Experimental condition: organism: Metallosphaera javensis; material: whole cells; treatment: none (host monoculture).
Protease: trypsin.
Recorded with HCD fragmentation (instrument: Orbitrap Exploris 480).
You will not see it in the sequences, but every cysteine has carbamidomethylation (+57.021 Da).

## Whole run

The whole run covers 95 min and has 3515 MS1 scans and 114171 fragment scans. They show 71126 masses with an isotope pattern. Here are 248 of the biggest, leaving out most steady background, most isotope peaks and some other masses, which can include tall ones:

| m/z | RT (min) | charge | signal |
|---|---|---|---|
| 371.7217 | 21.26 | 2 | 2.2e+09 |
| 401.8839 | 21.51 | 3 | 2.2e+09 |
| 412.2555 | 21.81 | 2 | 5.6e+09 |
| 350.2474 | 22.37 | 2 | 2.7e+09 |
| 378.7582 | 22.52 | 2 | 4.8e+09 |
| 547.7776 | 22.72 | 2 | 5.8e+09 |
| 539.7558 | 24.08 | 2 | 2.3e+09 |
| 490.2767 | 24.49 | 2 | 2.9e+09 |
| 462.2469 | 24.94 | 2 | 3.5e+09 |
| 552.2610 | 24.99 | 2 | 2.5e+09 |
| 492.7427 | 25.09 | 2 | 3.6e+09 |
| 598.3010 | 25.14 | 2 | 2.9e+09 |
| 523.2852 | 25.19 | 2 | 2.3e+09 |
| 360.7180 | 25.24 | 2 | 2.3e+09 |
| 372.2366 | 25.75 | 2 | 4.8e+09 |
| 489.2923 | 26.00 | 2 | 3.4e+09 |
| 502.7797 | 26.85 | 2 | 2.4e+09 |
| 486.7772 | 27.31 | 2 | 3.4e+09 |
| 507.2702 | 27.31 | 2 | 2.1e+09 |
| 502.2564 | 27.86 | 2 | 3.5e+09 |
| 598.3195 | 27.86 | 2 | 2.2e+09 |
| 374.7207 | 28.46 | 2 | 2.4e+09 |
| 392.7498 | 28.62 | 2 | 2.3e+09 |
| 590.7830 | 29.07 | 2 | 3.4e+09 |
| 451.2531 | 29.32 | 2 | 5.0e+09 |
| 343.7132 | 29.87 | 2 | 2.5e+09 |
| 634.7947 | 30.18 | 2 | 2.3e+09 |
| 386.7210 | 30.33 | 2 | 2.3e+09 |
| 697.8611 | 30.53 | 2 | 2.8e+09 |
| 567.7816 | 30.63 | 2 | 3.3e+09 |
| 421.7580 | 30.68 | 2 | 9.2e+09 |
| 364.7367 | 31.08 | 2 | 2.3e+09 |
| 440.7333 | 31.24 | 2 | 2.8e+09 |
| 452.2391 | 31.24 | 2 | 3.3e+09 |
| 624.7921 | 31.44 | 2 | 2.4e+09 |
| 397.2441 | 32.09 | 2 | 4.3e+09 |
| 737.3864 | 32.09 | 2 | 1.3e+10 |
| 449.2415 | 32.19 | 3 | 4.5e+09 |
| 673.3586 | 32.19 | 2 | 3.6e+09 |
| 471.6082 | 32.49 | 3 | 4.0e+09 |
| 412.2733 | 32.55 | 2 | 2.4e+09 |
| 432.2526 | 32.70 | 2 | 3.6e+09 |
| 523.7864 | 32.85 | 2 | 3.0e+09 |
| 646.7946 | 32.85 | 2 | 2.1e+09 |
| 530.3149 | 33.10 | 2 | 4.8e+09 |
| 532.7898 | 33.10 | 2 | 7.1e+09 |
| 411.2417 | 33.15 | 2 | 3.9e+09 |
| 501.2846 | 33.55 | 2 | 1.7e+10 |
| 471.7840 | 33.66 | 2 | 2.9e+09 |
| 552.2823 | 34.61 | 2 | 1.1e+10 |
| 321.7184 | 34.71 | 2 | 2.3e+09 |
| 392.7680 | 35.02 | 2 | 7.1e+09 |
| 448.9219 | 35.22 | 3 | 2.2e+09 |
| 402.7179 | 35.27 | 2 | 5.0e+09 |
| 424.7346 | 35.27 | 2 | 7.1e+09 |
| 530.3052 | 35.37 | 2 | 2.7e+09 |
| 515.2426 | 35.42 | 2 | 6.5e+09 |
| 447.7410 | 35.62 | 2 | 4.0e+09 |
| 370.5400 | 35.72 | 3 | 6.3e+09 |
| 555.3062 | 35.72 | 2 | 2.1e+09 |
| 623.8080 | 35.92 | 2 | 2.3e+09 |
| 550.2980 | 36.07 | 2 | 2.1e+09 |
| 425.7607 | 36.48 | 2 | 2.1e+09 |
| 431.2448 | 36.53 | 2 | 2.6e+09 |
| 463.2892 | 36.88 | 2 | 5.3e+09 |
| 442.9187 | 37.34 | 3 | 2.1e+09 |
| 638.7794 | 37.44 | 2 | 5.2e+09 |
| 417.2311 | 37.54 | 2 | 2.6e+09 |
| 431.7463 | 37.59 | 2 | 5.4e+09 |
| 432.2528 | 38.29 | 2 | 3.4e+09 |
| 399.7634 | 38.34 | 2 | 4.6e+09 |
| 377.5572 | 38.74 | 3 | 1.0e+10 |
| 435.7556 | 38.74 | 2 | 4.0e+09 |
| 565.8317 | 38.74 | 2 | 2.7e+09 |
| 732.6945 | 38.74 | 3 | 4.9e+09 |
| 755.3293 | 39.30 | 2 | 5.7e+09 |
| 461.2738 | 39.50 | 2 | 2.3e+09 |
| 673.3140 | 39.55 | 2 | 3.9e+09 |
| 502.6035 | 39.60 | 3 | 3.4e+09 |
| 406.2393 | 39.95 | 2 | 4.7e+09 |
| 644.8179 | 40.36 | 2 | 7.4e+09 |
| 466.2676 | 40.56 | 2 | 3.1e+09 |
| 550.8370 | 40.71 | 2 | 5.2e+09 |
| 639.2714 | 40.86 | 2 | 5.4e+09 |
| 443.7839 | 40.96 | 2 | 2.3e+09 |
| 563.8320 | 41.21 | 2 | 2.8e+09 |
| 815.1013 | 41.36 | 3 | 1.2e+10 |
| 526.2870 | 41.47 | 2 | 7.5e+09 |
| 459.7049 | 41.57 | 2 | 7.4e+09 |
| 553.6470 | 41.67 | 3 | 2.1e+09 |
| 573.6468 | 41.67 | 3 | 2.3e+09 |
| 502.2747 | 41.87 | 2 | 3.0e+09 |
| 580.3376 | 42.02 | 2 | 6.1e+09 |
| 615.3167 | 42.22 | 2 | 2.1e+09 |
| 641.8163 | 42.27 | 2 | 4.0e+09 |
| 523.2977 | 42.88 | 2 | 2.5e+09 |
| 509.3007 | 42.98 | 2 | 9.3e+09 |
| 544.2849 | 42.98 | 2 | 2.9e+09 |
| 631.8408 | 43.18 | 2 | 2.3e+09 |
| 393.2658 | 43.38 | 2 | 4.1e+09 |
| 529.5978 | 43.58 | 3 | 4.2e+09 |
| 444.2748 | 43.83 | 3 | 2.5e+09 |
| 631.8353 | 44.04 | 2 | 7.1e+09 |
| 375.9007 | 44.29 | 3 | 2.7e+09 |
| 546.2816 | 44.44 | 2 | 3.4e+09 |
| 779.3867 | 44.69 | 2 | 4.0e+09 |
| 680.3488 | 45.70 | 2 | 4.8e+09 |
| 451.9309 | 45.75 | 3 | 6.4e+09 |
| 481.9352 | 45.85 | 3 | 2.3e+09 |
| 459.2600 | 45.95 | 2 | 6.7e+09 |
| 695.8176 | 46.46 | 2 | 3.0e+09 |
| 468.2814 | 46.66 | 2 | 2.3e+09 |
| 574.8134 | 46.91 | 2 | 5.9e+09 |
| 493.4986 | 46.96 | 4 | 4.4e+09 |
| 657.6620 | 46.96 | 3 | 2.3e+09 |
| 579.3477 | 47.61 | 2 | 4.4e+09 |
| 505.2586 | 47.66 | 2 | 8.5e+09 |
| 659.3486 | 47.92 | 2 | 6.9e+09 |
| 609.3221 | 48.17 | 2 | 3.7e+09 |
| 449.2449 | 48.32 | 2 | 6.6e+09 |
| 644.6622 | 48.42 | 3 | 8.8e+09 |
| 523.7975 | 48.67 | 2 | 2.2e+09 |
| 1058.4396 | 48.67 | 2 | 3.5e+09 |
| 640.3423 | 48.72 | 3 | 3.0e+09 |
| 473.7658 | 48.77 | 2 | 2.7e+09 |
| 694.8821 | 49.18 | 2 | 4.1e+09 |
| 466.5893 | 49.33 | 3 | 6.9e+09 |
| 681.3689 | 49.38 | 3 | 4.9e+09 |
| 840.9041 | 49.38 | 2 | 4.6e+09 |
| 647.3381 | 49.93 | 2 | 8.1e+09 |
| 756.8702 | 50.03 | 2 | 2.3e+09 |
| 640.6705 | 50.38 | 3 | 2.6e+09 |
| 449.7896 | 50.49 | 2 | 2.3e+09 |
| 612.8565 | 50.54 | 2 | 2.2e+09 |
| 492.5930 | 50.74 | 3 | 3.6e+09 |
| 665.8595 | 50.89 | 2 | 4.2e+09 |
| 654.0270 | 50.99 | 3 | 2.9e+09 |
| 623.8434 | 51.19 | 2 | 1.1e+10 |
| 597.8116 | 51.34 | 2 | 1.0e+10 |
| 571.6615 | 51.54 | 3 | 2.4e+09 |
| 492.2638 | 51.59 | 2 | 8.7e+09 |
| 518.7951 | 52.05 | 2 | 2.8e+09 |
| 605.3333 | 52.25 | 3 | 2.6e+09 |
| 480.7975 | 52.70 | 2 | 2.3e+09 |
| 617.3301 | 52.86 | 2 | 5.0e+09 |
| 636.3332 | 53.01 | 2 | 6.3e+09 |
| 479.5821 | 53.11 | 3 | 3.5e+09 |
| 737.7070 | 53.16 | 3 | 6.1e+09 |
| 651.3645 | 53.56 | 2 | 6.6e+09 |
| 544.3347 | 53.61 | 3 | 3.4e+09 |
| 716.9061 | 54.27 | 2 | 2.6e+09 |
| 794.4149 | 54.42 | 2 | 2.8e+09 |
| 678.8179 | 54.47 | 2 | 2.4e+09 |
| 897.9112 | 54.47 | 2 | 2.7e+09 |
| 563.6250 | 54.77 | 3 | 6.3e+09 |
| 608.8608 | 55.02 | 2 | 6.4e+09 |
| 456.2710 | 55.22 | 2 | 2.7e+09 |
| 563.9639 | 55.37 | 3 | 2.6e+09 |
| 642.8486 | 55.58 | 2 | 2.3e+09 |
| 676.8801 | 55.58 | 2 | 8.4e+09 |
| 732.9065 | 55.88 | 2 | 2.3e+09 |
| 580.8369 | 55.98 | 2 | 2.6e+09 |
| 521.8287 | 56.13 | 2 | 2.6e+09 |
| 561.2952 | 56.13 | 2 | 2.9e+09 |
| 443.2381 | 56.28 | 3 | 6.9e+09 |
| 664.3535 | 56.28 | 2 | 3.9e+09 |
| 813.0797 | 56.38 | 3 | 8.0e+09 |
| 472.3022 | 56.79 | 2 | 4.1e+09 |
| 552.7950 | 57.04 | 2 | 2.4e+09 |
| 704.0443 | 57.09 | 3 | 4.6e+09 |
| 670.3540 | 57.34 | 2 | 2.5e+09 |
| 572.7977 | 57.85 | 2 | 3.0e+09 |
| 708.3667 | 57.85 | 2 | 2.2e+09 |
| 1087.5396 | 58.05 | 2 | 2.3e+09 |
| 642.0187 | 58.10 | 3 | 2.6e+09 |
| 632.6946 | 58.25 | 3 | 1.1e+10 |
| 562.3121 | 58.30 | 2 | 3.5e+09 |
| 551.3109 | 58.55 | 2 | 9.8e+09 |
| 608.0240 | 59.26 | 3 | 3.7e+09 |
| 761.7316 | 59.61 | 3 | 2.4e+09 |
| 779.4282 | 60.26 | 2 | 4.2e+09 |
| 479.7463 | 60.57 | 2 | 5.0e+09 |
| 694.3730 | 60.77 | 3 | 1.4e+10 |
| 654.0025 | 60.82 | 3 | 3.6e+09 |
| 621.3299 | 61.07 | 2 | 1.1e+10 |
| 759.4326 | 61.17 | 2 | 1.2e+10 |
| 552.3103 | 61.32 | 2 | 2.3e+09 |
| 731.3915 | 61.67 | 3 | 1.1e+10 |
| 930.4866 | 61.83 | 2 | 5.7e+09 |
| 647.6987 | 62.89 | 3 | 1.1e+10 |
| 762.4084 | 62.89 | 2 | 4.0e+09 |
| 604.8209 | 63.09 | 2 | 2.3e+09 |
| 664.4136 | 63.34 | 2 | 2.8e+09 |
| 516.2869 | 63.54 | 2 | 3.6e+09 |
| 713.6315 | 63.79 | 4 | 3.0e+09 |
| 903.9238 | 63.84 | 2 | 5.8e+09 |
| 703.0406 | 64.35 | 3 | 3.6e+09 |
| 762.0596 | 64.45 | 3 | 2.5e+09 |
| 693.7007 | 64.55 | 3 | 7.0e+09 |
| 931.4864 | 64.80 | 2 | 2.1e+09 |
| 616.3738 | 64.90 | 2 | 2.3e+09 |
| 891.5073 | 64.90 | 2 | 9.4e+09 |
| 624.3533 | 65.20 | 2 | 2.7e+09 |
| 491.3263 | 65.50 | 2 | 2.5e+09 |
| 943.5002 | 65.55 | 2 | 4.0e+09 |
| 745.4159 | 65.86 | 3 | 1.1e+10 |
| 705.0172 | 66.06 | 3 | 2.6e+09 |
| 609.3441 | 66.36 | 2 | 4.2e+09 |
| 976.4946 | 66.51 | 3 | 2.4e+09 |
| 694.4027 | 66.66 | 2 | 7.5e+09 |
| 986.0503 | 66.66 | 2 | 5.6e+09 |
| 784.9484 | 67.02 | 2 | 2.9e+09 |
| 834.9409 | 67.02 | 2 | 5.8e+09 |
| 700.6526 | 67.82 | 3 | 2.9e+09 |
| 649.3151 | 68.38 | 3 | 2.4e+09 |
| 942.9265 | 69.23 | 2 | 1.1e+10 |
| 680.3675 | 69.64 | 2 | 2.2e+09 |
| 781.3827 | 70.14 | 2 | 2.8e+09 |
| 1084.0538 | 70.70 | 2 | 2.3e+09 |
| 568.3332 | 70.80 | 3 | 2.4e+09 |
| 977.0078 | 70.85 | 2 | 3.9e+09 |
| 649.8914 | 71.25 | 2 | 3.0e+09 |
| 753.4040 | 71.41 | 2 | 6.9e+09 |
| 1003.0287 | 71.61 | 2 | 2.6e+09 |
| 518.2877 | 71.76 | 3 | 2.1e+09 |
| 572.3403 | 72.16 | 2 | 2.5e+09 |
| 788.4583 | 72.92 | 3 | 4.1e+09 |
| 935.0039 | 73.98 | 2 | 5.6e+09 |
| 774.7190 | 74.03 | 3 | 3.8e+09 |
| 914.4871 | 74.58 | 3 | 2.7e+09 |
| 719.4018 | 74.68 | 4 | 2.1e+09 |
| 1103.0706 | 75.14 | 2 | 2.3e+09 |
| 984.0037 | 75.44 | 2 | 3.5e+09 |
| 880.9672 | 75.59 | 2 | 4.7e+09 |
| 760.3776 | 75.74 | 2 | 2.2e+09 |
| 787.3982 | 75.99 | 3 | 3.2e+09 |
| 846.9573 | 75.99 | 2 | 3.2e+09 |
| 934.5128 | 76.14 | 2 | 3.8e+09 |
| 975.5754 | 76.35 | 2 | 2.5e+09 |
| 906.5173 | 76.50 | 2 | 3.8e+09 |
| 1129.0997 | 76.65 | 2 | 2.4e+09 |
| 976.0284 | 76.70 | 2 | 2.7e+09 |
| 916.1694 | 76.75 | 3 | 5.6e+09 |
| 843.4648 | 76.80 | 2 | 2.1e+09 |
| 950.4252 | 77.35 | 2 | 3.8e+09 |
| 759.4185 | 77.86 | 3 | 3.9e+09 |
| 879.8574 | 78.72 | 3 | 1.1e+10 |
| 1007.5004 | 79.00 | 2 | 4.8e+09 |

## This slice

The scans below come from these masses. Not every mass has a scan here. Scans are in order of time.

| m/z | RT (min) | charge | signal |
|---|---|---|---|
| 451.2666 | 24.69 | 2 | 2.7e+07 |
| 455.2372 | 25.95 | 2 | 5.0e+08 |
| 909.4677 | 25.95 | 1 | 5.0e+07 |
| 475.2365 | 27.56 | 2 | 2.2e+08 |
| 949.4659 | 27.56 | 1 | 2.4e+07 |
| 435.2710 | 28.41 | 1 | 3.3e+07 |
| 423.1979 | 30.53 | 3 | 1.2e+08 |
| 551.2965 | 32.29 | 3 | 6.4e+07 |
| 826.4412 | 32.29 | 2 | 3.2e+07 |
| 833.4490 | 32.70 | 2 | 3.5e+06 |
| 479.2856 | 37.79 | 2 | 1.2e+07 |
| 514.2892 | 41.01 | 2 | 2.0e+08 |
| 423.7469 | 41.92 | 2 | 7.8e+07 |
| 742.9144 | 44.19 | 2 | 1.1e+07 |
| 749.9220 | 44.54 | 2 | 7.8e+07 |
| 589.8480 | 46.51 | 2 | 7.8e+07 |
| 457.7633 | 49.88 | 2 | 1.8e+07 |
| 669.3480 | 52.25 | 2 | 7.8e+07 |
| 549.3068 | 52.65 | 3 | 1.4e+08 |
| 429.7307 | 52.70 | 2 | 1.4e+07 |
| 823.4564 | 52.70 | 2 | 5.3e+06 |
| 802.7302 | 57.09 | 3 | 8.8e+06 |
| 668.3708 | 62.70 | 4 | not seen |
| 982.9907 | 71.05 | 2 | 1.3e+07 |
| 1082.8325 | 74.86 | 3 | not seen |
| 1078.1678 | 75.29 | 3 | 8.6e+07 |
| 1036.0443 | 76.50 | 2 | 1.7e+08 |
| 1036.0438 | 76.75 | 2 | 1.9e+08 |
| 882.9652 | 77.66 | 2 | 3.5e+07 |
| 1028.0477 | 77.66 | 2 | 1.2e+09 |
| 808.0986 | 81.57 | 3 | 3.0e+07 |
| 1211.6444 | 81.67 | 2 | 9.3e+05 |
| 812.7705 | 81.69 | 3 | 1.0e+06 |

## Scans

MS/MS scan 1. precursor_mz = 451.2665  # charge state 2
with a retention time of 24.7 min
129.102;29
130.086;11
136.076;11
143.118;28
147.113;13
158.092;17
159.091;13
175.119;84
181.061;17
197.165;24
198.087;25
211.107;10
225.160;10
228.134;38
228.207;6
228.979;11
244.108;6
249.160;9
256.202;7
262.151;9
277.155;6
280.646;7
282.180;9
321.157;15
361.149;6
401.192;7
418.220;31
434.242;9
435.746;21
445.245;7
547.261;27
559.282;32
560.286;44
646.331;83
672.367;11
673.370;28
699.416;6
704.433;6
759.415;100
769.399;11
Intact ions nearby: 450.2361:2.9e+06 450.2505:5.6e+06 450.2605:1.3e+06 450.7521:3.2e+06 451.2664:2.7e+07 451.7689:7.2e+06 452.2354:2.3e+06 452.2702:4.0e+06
Candidates, best first:
* K(+14.02)LVEGWR (confidence 0.90)
Labelled peaks: 175.12 (y1) | 418.22 (y3) | 547.26 (y4) | 646.33 (y5) | 759.42 (y6) | 256.20 (b2) | 158.09 (y1-NH3) | 401.19 (y3-NH3) | 228.21 (a2) | 244.11 (GW internal) | 159.09 (Imm-W)

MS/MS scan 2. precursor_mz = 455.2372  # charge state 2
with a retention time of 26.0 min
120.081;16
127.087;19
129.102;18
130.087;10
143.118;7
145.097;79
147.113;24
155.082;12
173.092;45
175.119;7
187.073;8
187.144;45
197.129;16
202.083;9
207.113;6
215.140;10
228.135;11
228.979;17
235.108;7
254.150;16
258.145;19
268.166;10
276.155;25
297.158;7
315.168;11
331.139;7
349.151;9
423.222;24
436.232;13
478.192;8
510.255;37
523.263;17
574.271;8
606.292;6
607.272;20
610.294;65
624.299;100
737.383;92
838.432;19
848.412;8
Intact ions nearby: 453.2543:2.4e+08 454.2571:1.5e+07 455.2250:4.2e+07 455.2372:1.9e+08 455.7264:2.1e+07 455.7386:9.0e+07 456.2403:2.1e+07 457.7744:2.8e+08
Candidates, best first:
* ATLNSFEK (confidence 0.99)
Labelled peaks: 147.11 (y1) | 276.16 (y2) | 423.22 (y3) | 510.26 (y4) | 624.30 (y5) | 737.38 (y6) | 838.43 (y7) | 173.09 (b2) | 129.10 (y1-H2O) | 130.09 (y1-NH3) | 258.15 (y2-H2O) | 606.29 (y5-H2O) | 607.27 (y5-NH3) | 155.08 (b2-H2O) | 268.17 (b3-H2O) | 145.10 (a2) | 187.14 (TL-CO internal) | 197.13 (TL-H2O internal) | 202.08 (NS internal) | 207.11 (SF-CO internal) | 215.14 (TL internal) | 228.14 (LN internal) | 235.11 (SF internal) | 297.16 (LNS-H2O internal) | 315.17 (LNS internal) | 331.14 (NSF-H2O internal) | 349.15 (NSF internal) | 478.19 (NSFE internal) | 120.08 (Imm-F)

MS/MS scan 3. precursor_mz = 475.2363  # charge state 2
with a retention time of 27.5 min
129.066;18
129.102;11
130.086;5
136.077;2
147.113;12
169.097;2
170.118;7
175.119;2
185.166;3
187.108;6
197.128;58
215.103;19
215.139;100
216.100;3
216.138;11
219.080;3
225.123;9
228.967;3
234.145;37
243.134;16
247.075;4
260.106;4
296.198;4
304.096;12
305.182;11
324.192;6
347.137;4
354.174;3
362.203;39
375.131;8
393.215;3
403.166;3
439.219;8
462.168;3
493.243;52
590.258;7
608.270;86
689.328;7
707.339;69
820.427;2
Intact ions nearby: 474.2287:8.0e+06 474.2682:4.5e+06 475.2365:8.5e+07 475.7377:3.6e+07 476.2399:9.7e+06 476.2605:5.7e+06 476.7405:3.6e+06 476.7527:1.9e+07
Candidates, best first:
* EIVDMGASK (confidence 0.99)
Labelled peaks: 147.11 (y1) | 234.15 (y2) | 305.18 (y3) | 362.20 (y4) | 493.24 (y5) | 608.27 (y6) | 707.34 (y7) | 354.17 (y7 2+) | 820.43 (y8) | 243.13 (b2) | 129.10 (y1-H2O) | 130.09 (y1-NH3) | 590.26 (y6-H2O) | 689.33 (y7-H2O) | 225.12 (b2-H2O) | 324.19 (b3-H2O) | 439.22 (b4-H2O) | 215.14 (a2) | 129.07 (GA internal) | 187.11 (VD-CO internal) | 215.10 (VD internal) | 216.10 (GAS internal) | 219.08 (DM-CO internal) | 247.08 (DM internal) | 260.11 (MGA internal) | 304.10 (DMG internal) | 347.14 (MGAS internal) | 375.13 (DMGA internal) | 403.17 (VDMG internal)

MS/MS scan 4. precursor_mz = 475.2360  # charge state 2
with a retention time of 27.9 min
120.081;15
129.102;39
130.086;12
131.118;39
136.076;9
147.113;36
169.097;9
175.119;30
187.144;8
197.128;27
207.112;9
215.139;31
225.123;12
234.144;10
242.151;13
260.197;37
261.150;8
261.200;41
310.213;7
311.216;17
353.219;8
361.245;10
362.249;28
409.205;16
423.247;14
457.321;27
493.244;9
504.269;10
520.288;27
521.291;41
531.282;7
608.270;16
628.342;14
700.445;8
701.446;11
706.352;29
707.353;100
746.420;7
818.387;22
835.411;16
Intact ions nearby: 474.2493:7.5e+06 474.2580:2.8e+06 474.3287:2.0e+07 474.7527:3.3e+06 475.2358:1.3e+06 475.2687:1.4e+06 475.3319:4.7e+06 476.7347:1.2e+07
Same precursor as scan 3 and at about the same time. The peaks in common include scan 3's y1, y2, y5 and y6.
Candidates, best first:
* EIVDMGASK (confidence 0.99)
Labelled peaks: 147.11 (y1) | 234.14 (y2) | 493.24 (y5) | 608.27 (y6) | 129.10 (y1-H2O) | 130.09 (y1-NH3) | 225.12 (b2-H2O) | 215.14 (a2)

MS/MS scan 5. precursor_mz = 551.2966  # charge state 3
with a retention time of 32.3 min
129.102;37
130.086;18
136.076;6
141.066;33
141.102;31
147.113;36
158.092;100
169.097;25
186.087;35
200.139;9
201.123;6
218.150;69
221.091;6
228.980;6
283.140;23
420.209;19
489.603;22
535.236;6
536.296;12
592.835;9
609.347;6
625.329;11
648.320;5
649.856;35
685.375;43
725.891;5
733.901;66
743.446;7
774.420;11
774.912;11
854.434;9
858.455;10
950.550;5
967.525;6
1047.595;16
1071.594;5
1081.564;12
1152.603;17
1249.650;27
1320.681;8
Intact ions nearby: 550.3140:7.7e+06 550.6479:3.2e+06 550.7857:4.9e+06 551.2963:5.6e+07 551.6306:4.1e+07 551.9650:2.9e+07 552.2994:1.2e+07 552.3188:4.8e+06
Candidates, best first:
* NAPANLGRPILDSDAK (confidence 0.99)
Labelled peaks: 147.11 (y1) | 218.15 (y2) | 420.21 (y4) | 535.24 (y5) | 648.32 (y6) | 858.46 (y8) | 536.30 (y10 2+) | 592.84 (y11 2+) | 649.86 (y12 2+) | 685.38 (y13 2+) | 733.90 (y14 2+) | 489.60 (y14 3+) | 186.09 (b2) | 283.14 (b3) | 129.10 (y1-H2O) | 130.09 (y1-NH3) | 200.14 (y2-H2O) | 201.12 (y2-NH3) | 158.09 (a2) | 141.10 (AP-CO internal) | 169.10 (AP internal) | 609.35 (PANLGR internal)

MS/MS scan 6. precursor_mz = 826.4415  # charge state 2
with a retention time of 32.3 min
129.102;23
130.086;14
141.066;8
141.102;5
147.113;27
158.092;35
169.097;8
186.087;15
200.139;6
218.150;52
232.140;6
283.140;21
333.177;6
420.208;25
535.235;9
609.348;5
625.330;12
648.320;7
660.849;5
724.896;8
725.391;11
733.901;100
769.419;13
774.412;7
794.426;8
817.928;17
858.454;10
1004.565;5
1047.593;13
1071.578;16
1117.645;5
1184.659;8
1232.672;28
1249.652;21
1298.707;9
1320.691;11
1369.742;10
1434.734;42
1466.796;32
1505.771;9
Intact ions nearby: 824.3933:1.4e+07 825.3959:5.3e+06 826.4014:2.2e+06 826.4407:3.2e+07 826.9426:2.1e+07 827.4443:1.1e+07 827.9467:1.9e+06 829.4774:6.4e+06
The same neutral mass as scan 5, in a different charge state and at about the same time. The peaks in common include that scan's b3, y1, y2, y4, y5, y6, y8 and y14 2+.
Candidates, best first:
* NAPANLGRPILDSDAK (confidence 0.99)
Labelled peaks: 147.11 (y1) | 218.15 (y2) | 333.18 (y3) | 420.21 (y4) | 535.24 (y5) | 648.32 (y6) | 858.45 (y8) | 1071.58 (y10) | 1184.66 (y11) | 1298.71 (y12) | 1369.74 (y13) | 1466.80 (y14) | 733.90 (y14 2+) | 769.42 (y15 2+) | 186.09 (b2) | 283.14 (b3) | 794.43 (b8) | 1004.57 (b10) | 1117.65 (b11) | 1232.67 (b12) | 1434.73 (b14) | 1505.77 (b15) | 129.10 (y1-H2O) | 130.09 (y1-NH3) | 200.14 (y2-H2O) | 724.90 (y14-H2O 2+) | 725.39 (y14-NH3 2+) | 158.09 (a2) | 817.93 (precursor-NH3 2+) | 141.10 (AP-CO internal) | 169.10 (AP internal) | 609.35 (PANLGR internal)

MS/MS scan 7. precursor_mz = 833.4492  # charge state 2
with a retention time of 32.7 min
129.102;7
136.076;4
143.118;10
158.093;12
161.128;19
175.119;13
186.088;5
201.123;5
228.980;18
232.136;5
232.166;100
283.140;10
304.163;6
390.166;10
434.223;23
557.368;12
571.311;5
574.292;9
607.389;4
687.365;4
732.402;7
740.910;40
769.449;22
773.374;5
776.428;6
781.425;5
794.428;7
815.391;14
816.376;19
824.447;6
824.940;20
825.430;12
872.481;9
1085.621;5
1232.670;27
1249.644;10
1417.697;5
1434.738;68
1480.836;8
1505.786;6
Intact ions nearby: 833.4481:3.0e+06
Candidates, best first: no reliable match

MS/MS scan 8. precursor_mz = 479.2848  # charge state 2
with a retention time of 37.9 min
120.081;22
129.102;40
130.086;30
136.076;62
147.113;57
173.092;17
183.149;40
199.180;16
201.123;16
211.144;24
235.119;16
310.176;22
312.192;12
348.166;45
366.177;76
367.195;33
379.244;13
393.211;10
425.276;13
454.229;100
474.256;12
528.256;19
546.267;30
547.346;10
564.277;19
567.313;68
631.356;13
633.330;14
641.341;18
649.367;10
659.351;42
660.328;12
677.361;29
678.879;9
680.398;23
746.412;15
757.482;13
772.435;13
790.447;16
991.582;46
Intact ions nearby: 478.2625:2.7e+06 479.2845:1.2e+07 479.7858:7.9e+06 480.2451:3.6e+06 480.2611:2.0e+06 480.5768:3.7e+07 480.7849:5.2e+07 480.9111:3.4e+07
Candidates, best first:
* AEPLISSLK (confidence 0.70)
Labelled peaks: 147.11 (y1) | 547.35 (y5) | 757.48 (y7) | 379.24 (y7 2+) | 129.10 (y1-H2O) | 130.09 (y1-NH3) | 393.21 (b4-H2O) | 173.09 (a2)

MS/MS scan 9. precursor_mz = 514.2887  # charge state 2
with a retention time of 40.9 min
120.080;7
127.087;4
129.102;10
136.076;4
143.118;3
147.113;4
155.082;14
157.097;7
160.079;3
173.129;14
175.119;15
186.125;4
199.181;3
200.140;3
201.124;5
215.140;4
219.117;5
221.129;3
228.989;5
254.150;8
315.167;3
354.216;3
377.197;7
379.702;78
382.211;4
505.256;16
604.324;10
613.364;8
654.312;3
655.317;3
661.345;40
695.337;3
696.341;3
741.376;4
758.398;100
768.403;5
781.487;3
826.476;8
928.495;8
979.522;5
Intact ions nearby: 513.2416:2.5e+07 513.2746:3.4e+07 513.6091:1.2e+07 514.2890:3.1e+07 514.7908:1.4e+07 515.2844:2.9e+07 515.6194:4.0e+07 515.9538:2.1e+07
Candidates, best first:
* VGLPGVQAMR (confidence 0.99)
Labelled peaks: 175.12 (y1) | 377.20 (y3) | 505.26 (y4) | 604.32 (y5) | 661.35 (y6) | 758.40 (y7) | 379.70 (y7 2+) | 928.50 (y9) | 157.10 (b2) | 741.38 (y7-NH3) | 129.10 (a2) | 127.09 (PG-CO internal) | 155.08 (PG internal) | 254.15 (PGV internal) | 382.21 (PGVQ internal)

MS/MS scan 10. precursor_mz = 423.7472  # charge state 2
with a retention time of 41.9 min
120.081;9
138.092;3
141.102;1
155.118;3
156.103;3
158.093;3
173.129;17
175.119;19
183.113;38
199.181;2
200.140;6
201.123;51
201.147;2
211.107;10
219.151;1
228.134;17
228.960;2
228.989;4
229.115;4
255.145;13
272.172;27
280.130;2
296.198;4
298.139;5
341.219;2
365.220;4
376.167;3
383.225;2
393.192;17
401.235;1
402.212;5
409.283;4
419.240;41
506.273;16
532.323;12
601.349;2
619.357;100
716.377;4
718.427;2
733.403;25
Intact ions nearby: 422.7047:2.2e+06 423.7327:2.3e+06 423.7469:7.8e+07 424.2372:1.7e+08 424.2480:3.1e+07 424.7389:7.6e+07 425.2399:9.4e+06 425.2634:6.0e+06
Candidates, best first:
* INLISMR (confidence 0.99)
Labelled peaks: 175.12 (y1) | 393.19 (y3) | 506.27 (y4) | 619.36 (y5) | 733.40 (y6) | 228.13 (b2) | 341.22 (b3) | 158.09 (y1-NH3) | 376.17 (y3-NH3) | 601.35 (y5-H2O) | 716.38 (y6-NH3) | 211.11 (b2-NH3) | 200.14 (a2) | 173.13 (IS-CO internal) | 183.11 (IS-H2O internal) | 201.12 (IS internal)

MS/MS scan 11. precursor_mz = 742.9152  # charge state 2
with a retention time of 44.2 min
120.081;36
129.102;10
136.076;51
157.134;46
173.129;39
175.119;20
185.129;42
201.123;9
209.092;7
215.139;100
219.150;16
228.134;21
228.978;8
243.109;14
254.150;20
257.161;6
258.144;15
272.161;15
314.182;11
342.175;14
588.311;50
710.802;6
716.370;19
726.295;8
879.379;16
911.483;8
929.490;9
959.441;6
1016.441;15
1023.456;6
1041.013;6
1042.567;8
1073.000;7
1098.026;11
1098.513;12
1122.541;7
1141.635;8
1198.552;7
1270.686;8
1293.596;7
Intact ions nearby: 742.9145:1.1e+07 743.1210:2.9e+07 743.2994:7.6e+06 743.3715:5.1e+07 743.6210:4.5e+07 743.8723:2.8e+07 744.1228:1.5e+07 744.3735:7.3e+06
Candidates, best first:
* IIKGEETASIVEPV (confidence 0.70)
Labelled peaks: 215.14 (y2) | 929.49 (b9) | 1042.57 (b10) | 1141.64 (b11) | 1270.69 (b12) | 911.48 (b9-H2O)

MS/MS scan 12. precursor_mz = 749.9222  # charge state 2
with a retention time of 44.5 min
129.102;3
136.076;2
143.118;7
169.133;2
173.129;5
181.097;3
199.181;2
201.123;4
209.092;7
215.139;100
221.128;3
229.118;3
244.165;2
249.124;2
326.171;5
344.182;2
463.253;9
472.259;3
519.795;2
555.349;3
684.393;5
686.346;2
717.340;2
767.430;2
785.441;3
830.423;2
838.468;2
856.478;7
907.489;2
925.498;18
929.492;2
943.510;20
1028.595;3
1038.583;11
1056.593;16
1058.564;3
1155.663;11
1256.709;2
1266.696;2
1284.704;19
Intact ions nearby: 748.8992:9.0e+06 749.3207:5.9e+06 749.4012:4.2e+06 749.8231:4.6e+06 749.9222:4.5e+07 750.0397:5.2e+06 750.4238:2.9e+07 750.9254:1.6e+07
Candidates, best first:
* IIK(+14.02)GEETASIVEPV (confidence 0.65)
* IIKGE(+14.02)ETASIVEPV (confidence 0.20)
Localization is not certain.
Labelled peaks (top candidate): 215.14 (y2) | 344.18 (y3) | 555.35 (b5) | 684.39 (b6) | 785.44 (b7) | 856.48 (b8) | 943.51 (b9) | 472.26 (b9 2+) | 1056.59 (b10) | 1155.66 (b11) | 1284.70 (b12) | 326.17 (y3-H2O) | 767.43 (b7-H2O) | 838.47 (b8-H2O) | 925.50 (b9-H2O) | 463.25 (b9-H2O 2+) | 1038.58 (b10-H2O) | 519.80 (b10-H2O 2+) | 1266.70 (b12-H2O) | 199.18 (a2) | 1028.60 (a10) | 1256.71 (a12) | 173.13 (SI-CO internal) | 201.12 (SI internal) | 229.12 (VE internal)

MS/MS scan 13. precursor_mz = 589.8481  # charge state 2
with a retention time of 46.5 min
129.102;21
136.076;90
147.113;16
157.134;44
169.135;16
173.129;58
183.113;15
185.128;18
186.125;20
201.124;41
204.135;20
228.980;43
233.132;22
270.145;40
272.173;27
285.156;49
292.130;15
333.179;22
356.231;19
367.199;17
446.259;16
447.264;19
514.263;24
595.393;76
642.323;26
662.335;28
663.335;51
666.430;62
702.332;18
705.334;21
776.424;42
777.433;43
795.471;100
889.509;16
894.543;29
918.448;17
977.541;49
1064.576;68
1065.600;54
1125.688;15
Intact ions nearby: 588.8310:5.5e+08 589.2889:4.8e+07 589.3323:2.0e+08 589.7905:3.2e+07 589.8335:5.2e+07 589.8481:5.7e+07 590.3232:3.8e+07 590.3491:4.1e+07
Candidates, best first:
* IGNVEAPLIPR (confidence 0.98)
Labelled peaks: 272.17 (y2) | 595.39 (y5) | 666.43 (y6) | 795.47 (y7) | 894.54 (y8) | 1065.60 (y10) | 285.16 (b3) | 367.20 (b4-NH3) | 776.42 (b8-H2O) | 889.51 (b9-H2O)

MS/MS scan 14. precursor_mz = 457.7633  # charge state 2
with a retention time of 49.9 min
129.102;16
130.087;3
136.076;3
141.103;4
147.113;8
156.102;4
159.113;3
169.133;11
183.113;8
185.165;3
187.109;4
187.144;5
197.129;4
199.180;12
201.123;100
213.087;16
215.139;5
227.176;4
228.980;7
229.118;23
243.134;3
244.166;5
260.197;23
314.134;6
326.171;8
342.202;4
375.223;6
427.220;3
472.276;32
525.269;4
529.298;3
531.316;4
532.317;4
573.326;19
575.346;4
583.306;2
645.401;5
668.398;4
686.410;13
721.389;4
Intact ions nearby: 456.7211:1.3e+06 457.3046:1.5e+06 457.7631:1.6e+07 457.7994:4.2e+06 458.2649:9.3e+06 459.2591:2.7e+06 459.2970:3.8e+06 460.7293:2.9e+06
Candidates, best first:
* DLLTPDLK (confidence 0.95)
Labelled peaks: 147.11 (y1) | 260.20 (y2) | 375.22 (y3) | 472.28 (y4) | 573.33 (y5) | 686.41 (y6) | 229.12 (b2) | 342.20 (b3) | 129.10 (y1-H2O) | 130.09 (y1-NH3) | 668.40 (y6-H2O) | 201.12 (a2) | 187.14 (LT-CO internal) | 197.13 (LT-H2O internal) | 199.18 (LL-CO internal) | 213.09 (PD internal) | 215.14 (LT internal) | 227.18 (LL internal) | 314.13 (TPD internal) | 326.17 (PDL internal) | 427.22 (LTPD internal)

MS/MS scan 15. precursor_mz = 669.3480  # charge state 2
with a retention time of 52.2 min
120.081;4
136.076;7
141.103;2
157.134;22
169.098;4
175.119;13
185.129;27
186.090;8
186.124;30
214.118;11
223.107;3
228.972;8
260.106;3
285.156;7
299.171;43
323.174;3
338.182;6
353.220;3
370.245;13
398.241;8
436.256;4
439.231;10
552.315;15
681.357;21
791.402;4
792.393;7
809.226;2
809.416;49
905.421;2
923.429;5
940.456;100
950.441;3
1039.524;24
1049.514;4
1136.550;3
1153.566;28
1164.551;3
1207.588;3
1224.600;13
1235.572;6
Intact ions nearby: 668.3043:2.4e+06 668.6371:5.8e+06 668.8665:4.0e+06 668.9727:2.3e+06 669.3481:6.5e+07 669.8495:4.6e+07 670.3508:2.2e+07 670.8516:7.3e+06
Candidates, best first:
* LANVMQELTYR (confidence 0.99)
Labelled peaks: 175.12 (y1) | 338.18 (y2) | 439.23 (y3) | 552.32 (y4) | 681.36 (y5) | 809.42 (y6) | 940.46 (y7) | 1039.52 (y8) | 1153.57 (y9) | 1224.60 (y10) | 185.13 (b2) | 299.17 (b3) | 398.24 (b4) | 791.40 (y6-H2O) | 792.39 (y6-NH3) | 923.43 (y7-NH3) | 1136.55 (y9-NH3) | 1207.59 (y10-NH3) | 157.13 (a2) | 370.25 (a4) | 186.12 (NV-CO internal) | 214.12 (NV internal) | 260.11 (MQ internal) | 285.16 (ANV internal) | 136.08 (Imm-Y)

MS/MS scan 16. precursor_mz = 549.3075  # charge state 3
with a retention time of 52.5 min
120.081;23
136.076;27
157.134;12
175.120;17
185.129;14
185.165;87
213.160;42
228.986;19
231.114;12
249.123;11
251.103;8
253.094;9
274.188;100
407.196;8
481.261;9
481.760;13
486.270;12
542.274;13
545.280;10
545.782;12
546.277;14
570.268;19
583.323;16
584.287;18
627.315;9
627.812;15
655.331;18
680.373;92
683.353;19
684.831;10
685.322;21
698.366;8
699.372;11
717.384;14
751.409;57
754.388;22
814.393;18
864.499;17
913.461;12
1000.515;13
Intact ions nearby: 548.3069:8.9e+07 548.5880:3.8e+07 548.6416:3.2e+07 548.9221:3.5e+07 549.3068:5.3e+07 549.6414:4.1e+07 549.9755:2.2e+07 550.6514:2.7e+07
Candidates, best first:
* IVVAFDHLAPPPDVR (confidence 0.99)
Labelled peaks: 175.12 (y1) | 274.19 (y2) | 486.27 (y4) | 583.32 (y5) | 680.37 (y6) | 751.41 (y7) | 864.50 (y8) | 717.38 (y13 2+) | 213.16 (b2) | 185.17 (a2) | 157.13 (LA-CO internal) | 185.13 (LA internal) | 253.09 (DH internal) | 407.20 (PPPD internal) | 120.08 (Imm-F)

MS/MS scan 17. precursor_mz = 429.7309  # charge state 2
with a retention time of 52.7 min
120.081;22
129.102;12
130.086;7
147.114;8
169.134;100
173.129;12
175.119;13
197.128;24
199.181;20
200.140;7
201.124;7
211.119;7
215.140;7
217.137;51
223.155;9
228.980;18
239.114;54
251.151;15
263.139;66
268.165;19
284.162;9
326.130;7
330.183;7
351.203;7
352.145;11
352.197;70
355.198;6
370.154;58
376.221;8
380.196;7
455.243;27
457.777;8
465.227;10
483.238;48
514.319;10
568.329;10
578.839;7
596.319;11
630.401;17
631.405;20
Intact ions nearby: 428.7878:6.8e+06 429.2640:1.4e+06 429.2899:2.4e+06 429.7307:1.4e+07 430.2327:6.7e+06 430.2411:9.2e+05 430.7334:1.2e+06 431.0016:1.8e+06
Candidates, best first: unknown

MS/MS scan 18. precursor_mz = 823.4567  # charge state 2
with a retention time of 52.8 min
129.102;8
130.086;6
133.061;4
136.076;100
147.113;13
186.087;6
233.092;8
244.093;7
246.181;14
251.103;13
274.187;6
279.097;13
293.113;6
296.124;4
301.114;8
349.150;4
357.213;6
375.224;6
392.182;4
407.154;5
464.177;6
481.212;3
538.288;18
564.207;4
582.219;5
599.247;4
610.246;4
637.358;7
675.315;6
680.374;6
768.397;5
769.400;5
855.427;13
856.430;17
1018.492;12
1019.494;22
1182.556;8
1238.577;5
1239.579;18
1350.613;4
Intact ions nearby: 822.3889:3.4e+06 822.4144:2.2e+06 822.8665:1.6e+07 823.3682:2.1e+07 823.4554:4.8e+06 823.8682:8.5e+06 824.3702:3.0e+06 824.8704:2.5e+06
Candidates, best first:
* IVVAFDHLAPPPDVR (confidence 0.60)
Labelled peaks: 274.19 (y2) | 680.37 (y6)
Probably co-isolated: YDQGYYSMVYEVK (2+, m/z 822.87): 147.11 (y1) | 246.18 (y2) | 279.10 (b2) | 375.22 (y3) | 407.15 (b3) | 464.18 (b4) | 538.29 (y4) | 637.36 (y5) | 768.40 (y6) | 855.43 (y7) | 1018.49 (y8) | 1238.58 (y10)

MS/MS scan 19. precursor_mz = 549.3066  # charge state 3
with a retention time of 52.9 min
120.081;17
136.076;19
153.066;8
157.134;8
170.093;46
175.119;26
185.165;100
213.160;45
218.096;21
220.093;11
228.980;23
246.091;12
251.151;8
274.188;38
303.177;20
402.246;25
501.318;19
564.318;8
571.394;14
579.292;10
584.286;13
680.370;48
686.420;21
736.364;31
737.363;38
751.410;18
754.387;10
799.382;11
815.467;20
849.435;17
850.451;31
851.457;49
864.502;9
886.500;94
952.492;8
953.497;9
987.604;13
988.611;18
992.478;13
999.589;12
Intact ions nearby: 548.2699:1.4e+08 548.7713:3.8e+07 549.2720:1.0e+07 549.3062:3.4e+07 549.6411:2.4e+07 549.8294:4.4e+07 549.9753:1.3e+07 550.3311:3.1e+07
Same precursor as scan 16 and at about the same time. The peaks in common include scan 16's b2, y1, y2, y6, y7 and y8.
Candidates, best first:
* IVVAFDHLAPPPDVR (confidence 0.90)
Labelled peaks: 175.12 (y1) | 274.19 (y2) | 680.37 (y6) | 751.41 (y7) | 864.50 (y8) | 213.16 (b2) | 185.17 (a2) | 120.08 (Imm-F)

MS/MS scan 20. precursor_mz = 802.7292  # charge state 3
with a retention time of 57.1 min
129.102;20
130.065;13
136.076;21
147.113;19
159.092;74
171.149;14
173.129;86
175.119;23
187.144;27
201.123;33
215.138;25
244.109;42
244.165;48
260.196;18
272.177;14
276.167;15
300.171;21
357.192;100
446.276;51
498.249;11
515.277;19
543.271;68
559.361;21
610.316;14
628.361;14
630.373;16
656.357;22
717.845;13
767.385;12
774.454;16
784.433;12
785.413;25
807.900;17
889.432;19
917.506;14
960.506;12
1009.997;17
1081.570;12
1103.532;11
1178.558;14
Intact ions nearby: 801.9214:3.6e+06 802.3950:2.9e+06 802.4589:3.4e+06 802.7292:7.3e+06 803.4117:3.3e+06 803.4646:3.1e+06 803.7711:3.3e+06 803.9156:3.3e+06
Candidates, best first:
* SIADPTSEFSQDKLVEIGEDPK picked at isotope +1 (confidence 0.60)
Labelled peaks: 147.11 (y1) | 244.17 (y2) | 1010.00 (y18 2+) | 201.12 (b2) | 129.10 (y1-H2O) | 173.13 (a2)

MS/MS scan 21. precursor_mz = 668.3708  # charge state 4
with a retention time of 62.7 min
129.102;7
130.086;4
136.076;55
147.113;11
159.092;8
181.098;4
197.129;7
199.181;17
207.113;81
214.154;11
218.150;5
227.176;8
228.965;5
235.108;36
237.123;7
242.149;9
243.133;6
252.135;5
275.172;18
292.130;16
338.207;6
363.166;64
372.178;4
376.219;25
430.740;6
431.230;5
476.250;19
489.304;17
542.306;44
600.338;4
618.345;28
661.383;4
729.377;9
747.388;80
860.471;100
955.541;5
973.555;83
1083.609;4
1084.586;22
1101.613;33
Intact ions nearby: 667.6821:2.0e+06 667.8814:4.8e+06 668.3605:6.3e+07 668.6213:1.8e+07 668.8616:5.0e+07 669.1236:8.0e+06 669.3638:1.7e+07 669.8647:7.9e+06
Candidates, best first:
* LLTYWAATLAEKNHNLAVTAASLAK (confidence 0.60)
Labelled peaks: 147.11 (y1) | 218.15 (y2) | 489.30 (y5) | 661.38 (y7) | 227.18 (b2) | 129.10 (y1-H2O) | 130.09 (y1-NH3) | 199.18 (a2) | 136.08 (Imm-Y) | 159.09 (Imm-W)

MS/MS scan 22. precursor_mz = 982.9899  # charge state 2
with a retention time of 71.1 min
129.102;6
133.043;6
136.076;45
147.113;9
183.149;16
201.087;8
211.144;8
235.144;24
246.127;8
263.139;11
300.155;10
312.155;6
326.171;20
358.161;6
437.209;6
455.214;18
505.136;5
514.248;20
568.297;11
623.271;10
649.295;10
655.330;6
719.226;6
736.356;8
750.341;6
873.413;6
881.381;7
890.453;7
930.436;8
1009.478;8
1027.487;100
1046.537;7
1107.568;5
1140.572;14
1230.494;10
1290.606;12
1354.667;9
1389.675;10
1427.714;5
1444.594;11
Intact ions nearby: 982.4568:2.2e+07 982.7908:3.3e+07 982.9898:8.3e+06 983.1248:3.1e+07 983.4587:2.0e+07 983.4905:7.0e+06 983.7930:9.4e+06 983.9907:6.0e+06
Candidates, best first:
* EAVYLVDEGVATVEDIDK (confidence 0.90)
Labelled peaks: 147.11 (y1) | 890.45 (y8) | 1046.54 (y10) | 1290.61 (y12) | 1389.68 (y13) | 201.09 (b2) | 300.16 (b3) | 129.10 (y1-H2O) | 873.41 (y8-NH3) | 358.16 (EDI internal) | 136.08 (Imm-Y)
Probably co-isolated: VYPLDELSACDGGDVDVIPGHIEDTMK (3+, m/z 982.46): 263.14 (b2) | 623.27 (y5) | 736.36 (y6) | 930.44 (y8) | 1027.49 (y9) | 1140.57 (y10) | 1354.67 (y12)

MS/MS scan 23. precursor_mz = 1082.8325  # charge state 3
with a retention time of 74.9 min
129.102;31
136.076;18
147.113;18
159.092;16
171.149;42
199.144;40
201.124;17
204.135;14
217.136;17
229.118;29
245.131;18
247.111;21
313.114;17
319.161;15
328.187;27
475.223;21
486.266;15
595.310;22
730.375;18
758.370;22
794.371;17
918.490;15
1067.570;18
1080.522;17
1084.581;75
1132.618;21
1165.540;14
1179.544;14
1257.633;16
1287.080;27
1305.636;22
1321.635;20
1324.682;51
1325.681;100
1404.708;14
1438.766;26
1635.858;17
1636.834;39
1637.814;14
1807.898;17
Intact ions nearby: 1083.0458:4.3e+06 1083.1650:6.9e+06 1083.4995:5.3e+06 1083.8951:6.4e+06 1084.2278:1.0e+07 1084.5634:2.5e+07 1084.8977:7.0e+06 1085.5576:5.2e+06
Candidates, best first:
* VEVM(+15.99)VTPSCPYCPYAALLAHMVAYEACK (confidence 0.60)
Labelled peaks: 147.11 (y1) | 1179.54 (y10) | 1807.90 (y16) | 229.12 (b2) | 328.19 (b3) | 475.22 (b4) | 129.10 (y1-H2O) | 201.12 (a2) | 136.08 (Imm-Y)

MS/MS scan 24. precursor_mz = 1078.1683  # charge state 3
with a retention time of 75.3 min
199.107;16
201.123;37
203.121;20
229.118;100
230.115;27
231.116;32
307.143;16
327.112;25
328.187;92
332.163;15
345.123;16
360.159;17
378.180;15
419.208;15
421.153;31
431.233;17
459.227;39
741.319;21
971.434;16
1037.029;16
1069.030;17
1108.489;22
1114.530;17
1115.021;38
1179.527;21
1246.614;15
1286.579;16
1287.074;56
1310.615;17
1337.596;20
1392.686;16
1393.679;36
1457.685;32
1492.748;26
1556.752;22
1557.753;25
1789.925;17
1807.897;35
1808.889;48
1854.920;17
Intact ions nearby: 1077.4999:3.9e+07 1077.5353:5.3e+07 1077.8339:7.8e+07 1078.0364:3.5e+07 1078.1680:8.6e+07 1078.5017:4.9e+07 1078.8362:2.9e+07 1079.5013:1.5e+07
Candidates, best first:
* VEVMVTPSCPYCPYAALLAHMVAYEACK picked at isotope +2 (confidence 0.90)
Labelled peaks: 307.14 (y2) | 378.18 (y3) | 741.32 (y6) | 971.43 (y8) | 1108.49 (y9) | 1179.53 (y10) | 1807.90 (y16) | 1114.53 (y19 2+) | 1286.58 (y22 2+) | 229.12 (b2) | 328.19 (b3) | 459.23 (b4) | 201.12 (a2) | 431.23 (a4) | 199.11 (TP internal) | 203.12 (VM-CO internal) | 231.12 (VM internal) | 327.11 (PSC-H2O internal) | 332.16 (MVT internal) | 345.12 (PSC internal) | 360.16 (EVM internal) | 421.15 (CPY internal) | 1287.07 (y22 2+ 13C) | 1808.89 (y16 13C)

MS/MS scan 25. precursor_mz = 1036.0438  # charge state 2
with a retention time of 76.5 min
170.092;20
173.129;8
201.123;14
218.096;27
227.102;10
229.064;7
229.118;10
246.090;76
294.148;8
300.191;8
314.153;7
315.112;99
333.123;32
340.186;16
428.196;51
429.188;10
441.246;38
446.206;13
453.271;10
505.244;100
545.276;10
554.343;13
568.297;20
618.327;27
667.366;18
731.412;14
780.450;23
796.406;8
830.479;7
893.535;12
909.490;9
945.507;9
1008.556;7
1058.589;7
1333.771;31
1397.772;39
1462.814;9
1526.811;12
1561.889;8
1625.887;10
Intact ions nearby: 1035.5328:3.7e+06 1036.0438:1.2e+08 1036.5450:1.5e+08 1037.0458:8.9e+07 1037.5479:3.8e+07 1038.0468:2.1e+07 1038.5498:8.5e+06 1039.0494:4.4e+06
Candidates, best first:
* NMSIAE(+14.02)PE(+14.02)IIDVLLPNM(+15.99)K (confidence 0.85)
Labelled peaks: 294.15 (y2) | 505.24 (y4) | 618.33 (y5) | 731.41 (y6) | 830.48 (y7) | 945.51 (y8) | 1058.59 (y9) | 1625.89 (y14) | 246.09 (b2) | 333.12 (b3) | 446.21 (b4) | 441.25 (y4-CH4SO) | 1561.89 (y14-CH4SO) | 229.06 (b2-NH3) | 315.11 (b3-H2O) | 428.20 (b4-H2O) | 218.10 (a2) | 173.13 (SI-CO internal) | 201.12 (SI internal) | 229.12 (ID internal)

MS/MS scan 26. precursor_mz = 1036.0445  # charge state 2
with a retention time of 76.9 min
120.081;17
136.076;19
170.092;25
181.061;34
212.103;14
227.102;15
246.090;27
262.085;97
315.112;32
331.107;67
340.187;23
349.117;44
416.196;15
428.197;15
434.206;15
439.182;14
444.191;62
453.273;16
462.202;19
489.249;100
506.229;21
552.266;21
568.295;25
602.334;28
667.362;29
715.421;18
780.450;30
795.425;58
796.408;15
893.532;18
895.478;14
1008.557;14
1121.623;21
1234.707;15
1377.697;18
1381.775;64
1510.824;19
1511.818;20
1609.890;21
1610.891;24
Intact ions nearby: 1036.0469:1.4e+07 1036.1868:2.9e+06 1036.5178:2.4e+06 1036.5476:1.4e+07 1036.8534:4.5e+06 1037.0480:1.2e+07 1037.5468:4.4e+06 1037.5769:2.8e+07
Candidates, best first:
* NM(+15.99)SIAE(+14.02)PEIID(+14.02)VLLPNMK (confidence 0.15)
* NM(+15.99)SIAEPE(+14.02)IID(+14.02)VLLPNMK (confidence 0.15)
* NM(+15.99)SIAE(+14.02)PE(+14.02)IIDVLLPNMK (confidence 0.10)
Localization is not certain.
Labelled peaks (top candidate): 489.25 (y4) | 602.33 (y5) | 715.42 (y6) | 1609.89 (y14) | 262.09 (b2) | 349.12 (b3) | 462.20 (b4) | 331.11 (b3-H2O) | 444.19 (b4-H2O) | 434.21 (a4) | 340.19 (PEI internal) | 453.27 (PEII internal) | 1610.89 (y14 13C)

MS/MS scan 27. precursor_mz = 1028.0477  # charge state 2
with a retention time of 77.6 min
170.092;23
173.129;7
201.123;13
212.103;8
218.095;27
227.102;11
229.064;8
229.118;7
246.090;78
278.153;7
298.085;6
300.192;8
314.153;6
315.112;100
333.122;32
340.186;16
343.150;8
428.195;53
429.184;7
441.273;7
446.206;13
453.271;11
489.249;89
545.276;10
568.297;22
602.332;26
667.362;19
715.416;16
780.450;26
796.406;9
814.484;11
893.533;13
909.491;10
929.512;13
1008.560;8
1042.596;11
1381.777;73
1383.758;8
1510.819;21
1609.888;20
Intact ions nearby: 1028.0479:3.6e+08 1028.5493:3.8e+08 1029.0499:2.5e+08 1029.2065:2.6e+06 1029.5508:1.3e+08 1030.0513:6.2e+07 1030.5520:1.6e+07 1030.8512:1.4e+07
Compared with scan 25, the neutral mass is about 15.99 Da lighter. Recurring here: scan 25's b2, b3 and b4. Shifted by that mass: scan 25's y2 to 278.15, y4 to 489.25, y5 to 602.33, y6 to 715.42, y7 to 814.48.
Candidates, best first:
* NMSIAE(+14.02)PE(+14.02)IIDVLLPNMK (confidence 0.85)
Labelled peaks: 278.15 (y2) | 489.25 (y4) | 602.33 (y5) | 715.42 (y6) | 814.48 (y7) | 929.51 (y8) | 1042.60 (y9) | 1609.89 (y14) | 246.09 (b2) | 333.12 (b3) | 446.21 (b4) | 229.06 (b2-NH3) | 315.11 (b3-H2O) | 428.20 (b4-H2O) | 429.18 (b4-NH3) | 218.10 (a2) | 173.13 (SI-CO internal) | 201.12 (SI internal) | 212.10 (PN internal) | 229.12 (ID internal) | 441.27 (IIDV internal)

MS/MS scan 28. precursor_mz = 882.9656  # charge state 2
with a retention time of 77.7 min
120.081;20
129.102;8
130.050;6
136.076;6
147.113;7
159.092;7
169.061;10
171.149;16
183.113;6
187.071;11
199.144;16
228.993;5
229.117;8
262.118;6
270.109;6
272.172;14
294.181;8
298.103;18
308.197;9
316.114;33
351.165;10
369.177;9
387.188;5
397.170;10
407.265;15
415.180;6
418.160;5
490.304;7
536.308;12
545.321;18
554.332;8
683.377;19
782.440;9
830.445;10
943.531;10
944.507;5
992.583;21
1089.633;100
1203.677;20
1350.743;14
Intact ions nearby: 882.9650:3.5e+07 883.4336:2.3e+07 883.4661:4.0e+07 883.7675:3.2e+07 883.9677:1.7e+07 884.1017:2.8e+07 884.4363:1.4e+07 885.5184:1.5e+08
Candidates, best first: unknown

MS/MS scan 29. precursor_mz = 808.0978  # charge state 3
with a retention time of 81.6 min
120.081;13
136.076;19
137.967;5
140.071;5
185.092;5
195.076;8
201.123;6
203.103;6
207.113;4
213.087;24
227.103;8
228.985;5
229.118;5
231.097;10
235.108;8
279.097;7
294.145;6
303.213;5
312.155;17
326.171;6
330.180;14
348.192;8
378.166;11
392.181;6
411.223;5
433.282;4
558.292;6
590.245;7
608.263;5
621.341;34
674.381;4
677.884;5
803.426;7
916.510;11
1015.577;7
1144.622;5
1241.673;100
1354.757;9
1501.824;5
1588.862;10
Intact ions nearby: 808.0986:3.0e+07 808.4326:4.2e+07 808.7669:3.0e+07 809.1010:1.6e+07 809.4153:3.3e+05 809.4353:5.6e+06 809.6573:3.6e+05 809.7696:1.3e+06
Candidates, best first:
* ETVYDIISFIPEVIEELEKR (confidence 0.99)
Labelled peaks: 303.21 (y2) | 674.38 (y5) | 803.43 (y6) | 916.51 (y7) | 1015.58 (y8) | 1144.62 (y9) | 1241.67 (y10) | 621.34 (y10 2+) | 1354.76 (y11) | 677.88 (y11 2+) | 1501.82 (y12) | 1588.86 (y13) | 231.10 (b2) | 213.09 (b2-H2O) | 312.16 (b3-H2O) | 590.25 (b5-H2O) | 203.10 (a2) | 201.12 (TV internal) | 207.11 (SF-CO internal) | 227.10 (PE internal) | 229.12 (DI internal) | 235.11 (SF internal) | 279.10 (YD internal) | 326.17 (PEV internal) | 330.18 (ISF-H2O internal) | 348.19 (ISF internal) | 378.17 (VYD internal) | 392.18 (YDI internal) | 120.08 (Imm-F) | 136.08 (Imm-Y)

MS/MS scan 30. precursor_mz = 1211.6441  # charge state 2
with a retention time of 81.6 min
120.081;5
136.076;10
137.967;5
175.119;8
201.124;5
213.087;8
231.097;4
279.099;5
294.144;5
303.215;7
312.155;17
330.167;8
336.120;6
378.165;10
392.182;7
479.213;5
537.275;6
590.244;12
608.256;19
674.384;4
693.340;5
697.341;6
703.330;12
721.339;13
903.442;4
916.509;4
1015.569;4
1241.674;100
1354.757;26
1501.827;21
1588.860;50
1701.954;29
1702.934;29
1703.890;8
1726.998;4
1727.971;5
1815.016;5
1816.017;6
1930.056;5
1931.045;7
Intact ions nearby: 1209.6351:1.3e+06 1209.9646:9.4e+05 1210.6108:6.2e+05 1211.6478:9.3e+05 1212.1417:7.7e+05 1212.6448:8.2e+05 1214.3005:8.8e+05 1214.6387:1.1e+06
The same neutral mass as scan 29, at another charge and at about the same time. Recurring here: that scan's b2, y2, y5, y7, y10, y11, y12 and y13.
Candidates, best first:
* ETVYDIISFIPEVIEELEKR (confidence 0.99)
Labelled peaks: 175.12 (y1) | 303.22 (y2) | 674.38 (y5) | 916.51 (y7) | 1241.67 (y10) | 1354.76 (y11) | 1501.83 (y12) | 1588.86 (y13) | 1701.95 (y14) | 1815.02 (y15) | 1930.06 (y16) | 231.10 (b2) | 330.17 (b3) | 608.26 (b5) | 721.34 (b6) | 213.09 (b2-H2O) | 312.16 (b3-H2O) | 590.24 (b5-H2O) | 703.33 (b6-H2O) | 903.44 (b8-H2O) | 201.12 (TV internal) | 279.10 (YD internal) | 378.17 (VYD internal) | 392.18 (YDI internal) | 479.21 (TVYD internal) | 697.34 (PEVIEE internal) | 120.08 (Imm-F) | 136.08 (Imm-Y) | 1816.02 (y15 13C) | 1931.05 (y16 13C)

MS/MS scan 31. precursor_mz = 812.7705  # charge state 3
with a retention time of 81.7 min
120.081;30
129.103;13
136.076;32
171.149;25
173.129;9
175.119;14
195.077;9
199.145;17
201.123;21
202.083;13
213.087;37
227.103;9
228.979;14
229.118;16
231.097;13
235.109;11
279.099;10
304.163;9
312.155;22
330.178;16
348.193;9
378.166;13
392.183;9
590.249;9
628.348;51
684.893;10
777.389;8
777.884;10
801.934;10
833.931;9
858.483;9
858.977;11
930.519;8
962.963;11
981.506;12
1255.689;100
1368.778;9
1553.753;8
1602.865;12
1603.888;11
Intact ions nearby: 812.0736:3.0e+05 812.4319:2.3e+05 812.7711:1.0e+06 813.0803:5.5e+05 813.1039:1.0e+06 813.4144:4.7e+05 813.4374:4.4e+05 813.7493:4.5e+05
Candidates, best first:
* ETVYDIISFIPEVIEELEK(+14.02)R (confidence 0.20)
* ETVYDIISFIPEVIE(+14.02)ELEKR (confidence 0.05)
* ETVYDIISFIPEVIEE(+14.02)LEKR (confidence 0.05)
* ETVYDIISFIPEVIEELE(+14.02)KR (confidence 0.05)
Localization is not certain.
Labelled peaks (top candidate): 175.12 (y1) | 930.52 (y7) | 1255.69 (y10) | 628.35 (y10 2+) | 1368.78 (y11) | 684.89 (y11 2+) | 1602.87 (y13) | 801.93 (y13 2+) | 858.48 (y14 2+) | 231.10 (b2) | 213.09 (b2-H2O) | 312.16 (b3-H2O) | 590.25 (b5-H2O) | 173.13 (TV-CO internal) | 201.12 (TV internal) | 227.10 (PE internal) | 229.12 (DI internal) | 235.11 (SF internal) | 279.10 (YD internal) | 348.19 (ISF internal) | 378.17 (VYD internal) | 392.18 (YDI internal) | 120.08 (Imm-F) | 136.08 (Imm-Y) | 858.98 (y14 2+ 13C)

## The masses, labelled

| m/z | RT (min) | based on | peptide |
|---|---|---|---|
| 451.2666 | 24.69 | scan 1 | K(+14.02)LVEGWR |
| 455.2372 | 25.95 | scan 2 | ATLNSFEK |
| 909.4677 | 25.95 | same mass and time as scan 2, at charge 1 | ATLNSFEK |
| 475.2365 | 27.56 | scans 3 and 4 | EIVDMGASK |
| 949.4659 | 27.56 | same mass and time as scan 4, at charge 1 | EIVDMGASK |
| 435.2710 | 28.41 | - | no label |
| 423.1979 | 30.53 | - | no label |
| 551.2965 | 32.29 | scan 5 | NAPANLGRPILDSDAK |
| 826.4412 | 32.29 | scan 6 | NAPANLGRPILDSDAK |
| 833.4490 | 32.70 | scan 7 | no label |
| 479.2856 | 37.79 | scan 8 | AEPLISSLK (uncertain) |
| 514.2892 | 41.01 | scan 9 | VGLPGVQAMR |
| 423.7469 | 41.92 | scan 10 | INLISMR |
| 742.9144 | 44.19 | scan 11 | IIKGEETASIVEPV (uncertain) |
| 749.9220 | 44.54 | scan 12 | IIK(+14.02)GEETASIVEPV (site uncertain) |
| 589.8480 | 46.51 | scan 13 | IGNVEAPLIPR |
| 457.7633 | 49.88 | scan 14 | DLLTPDLK |
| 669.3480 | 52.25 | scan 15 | LANVMQELTYR |
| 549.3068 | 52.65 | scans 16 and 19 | IVVAFDHLAPPPDVR |
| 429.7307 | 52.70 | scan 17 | no label |
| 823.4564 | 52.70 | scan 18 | IVVAFDHLAPPPDVR (uncertain) |
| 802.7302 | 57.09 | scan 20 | SIADPTSEFSQDKLVEIGEDPK picked at isotope +1 (uncertain) |
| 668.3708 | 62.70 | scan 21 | LLTYWAATLAEKNHNLAVTAASLAK (uncertain) |
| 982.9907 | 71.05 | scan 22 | EAVYLVDEGVATVEDIDK |
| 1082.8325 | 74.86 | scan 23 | VEVM(+15.99)VTPSCPYCPYAALLAHMVAYEACK (uncertain) |
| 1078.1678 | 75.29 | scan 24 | VEVMVTPSCPYCPYAALLAHMVAYEACK picked at isotope +2 |
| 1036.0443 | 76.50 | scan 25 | NMSIAE(+14.02)PE(+14.02)IIDVLLPNM(+15.99)K |
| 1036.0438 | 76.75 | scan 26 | NM(+15.99)SIAE(+14.02)PEIID(+14.02)VLLPNMK (only a guess) |
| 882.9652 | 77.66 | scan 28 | no label |
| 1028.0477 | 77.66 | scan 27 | NMSIAE(+14.02)PE(+14.02)IIDVLLPNMK |
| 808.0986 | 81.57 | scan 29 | ETVYDIISFIPEVIEELEKR |
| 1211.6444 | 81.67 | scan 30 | ETVYDIISFIPEVIEELEKR |
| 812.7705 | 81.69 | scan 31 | ETVYDIISFIPEVIEELEK(+14.02)R (only a guess) |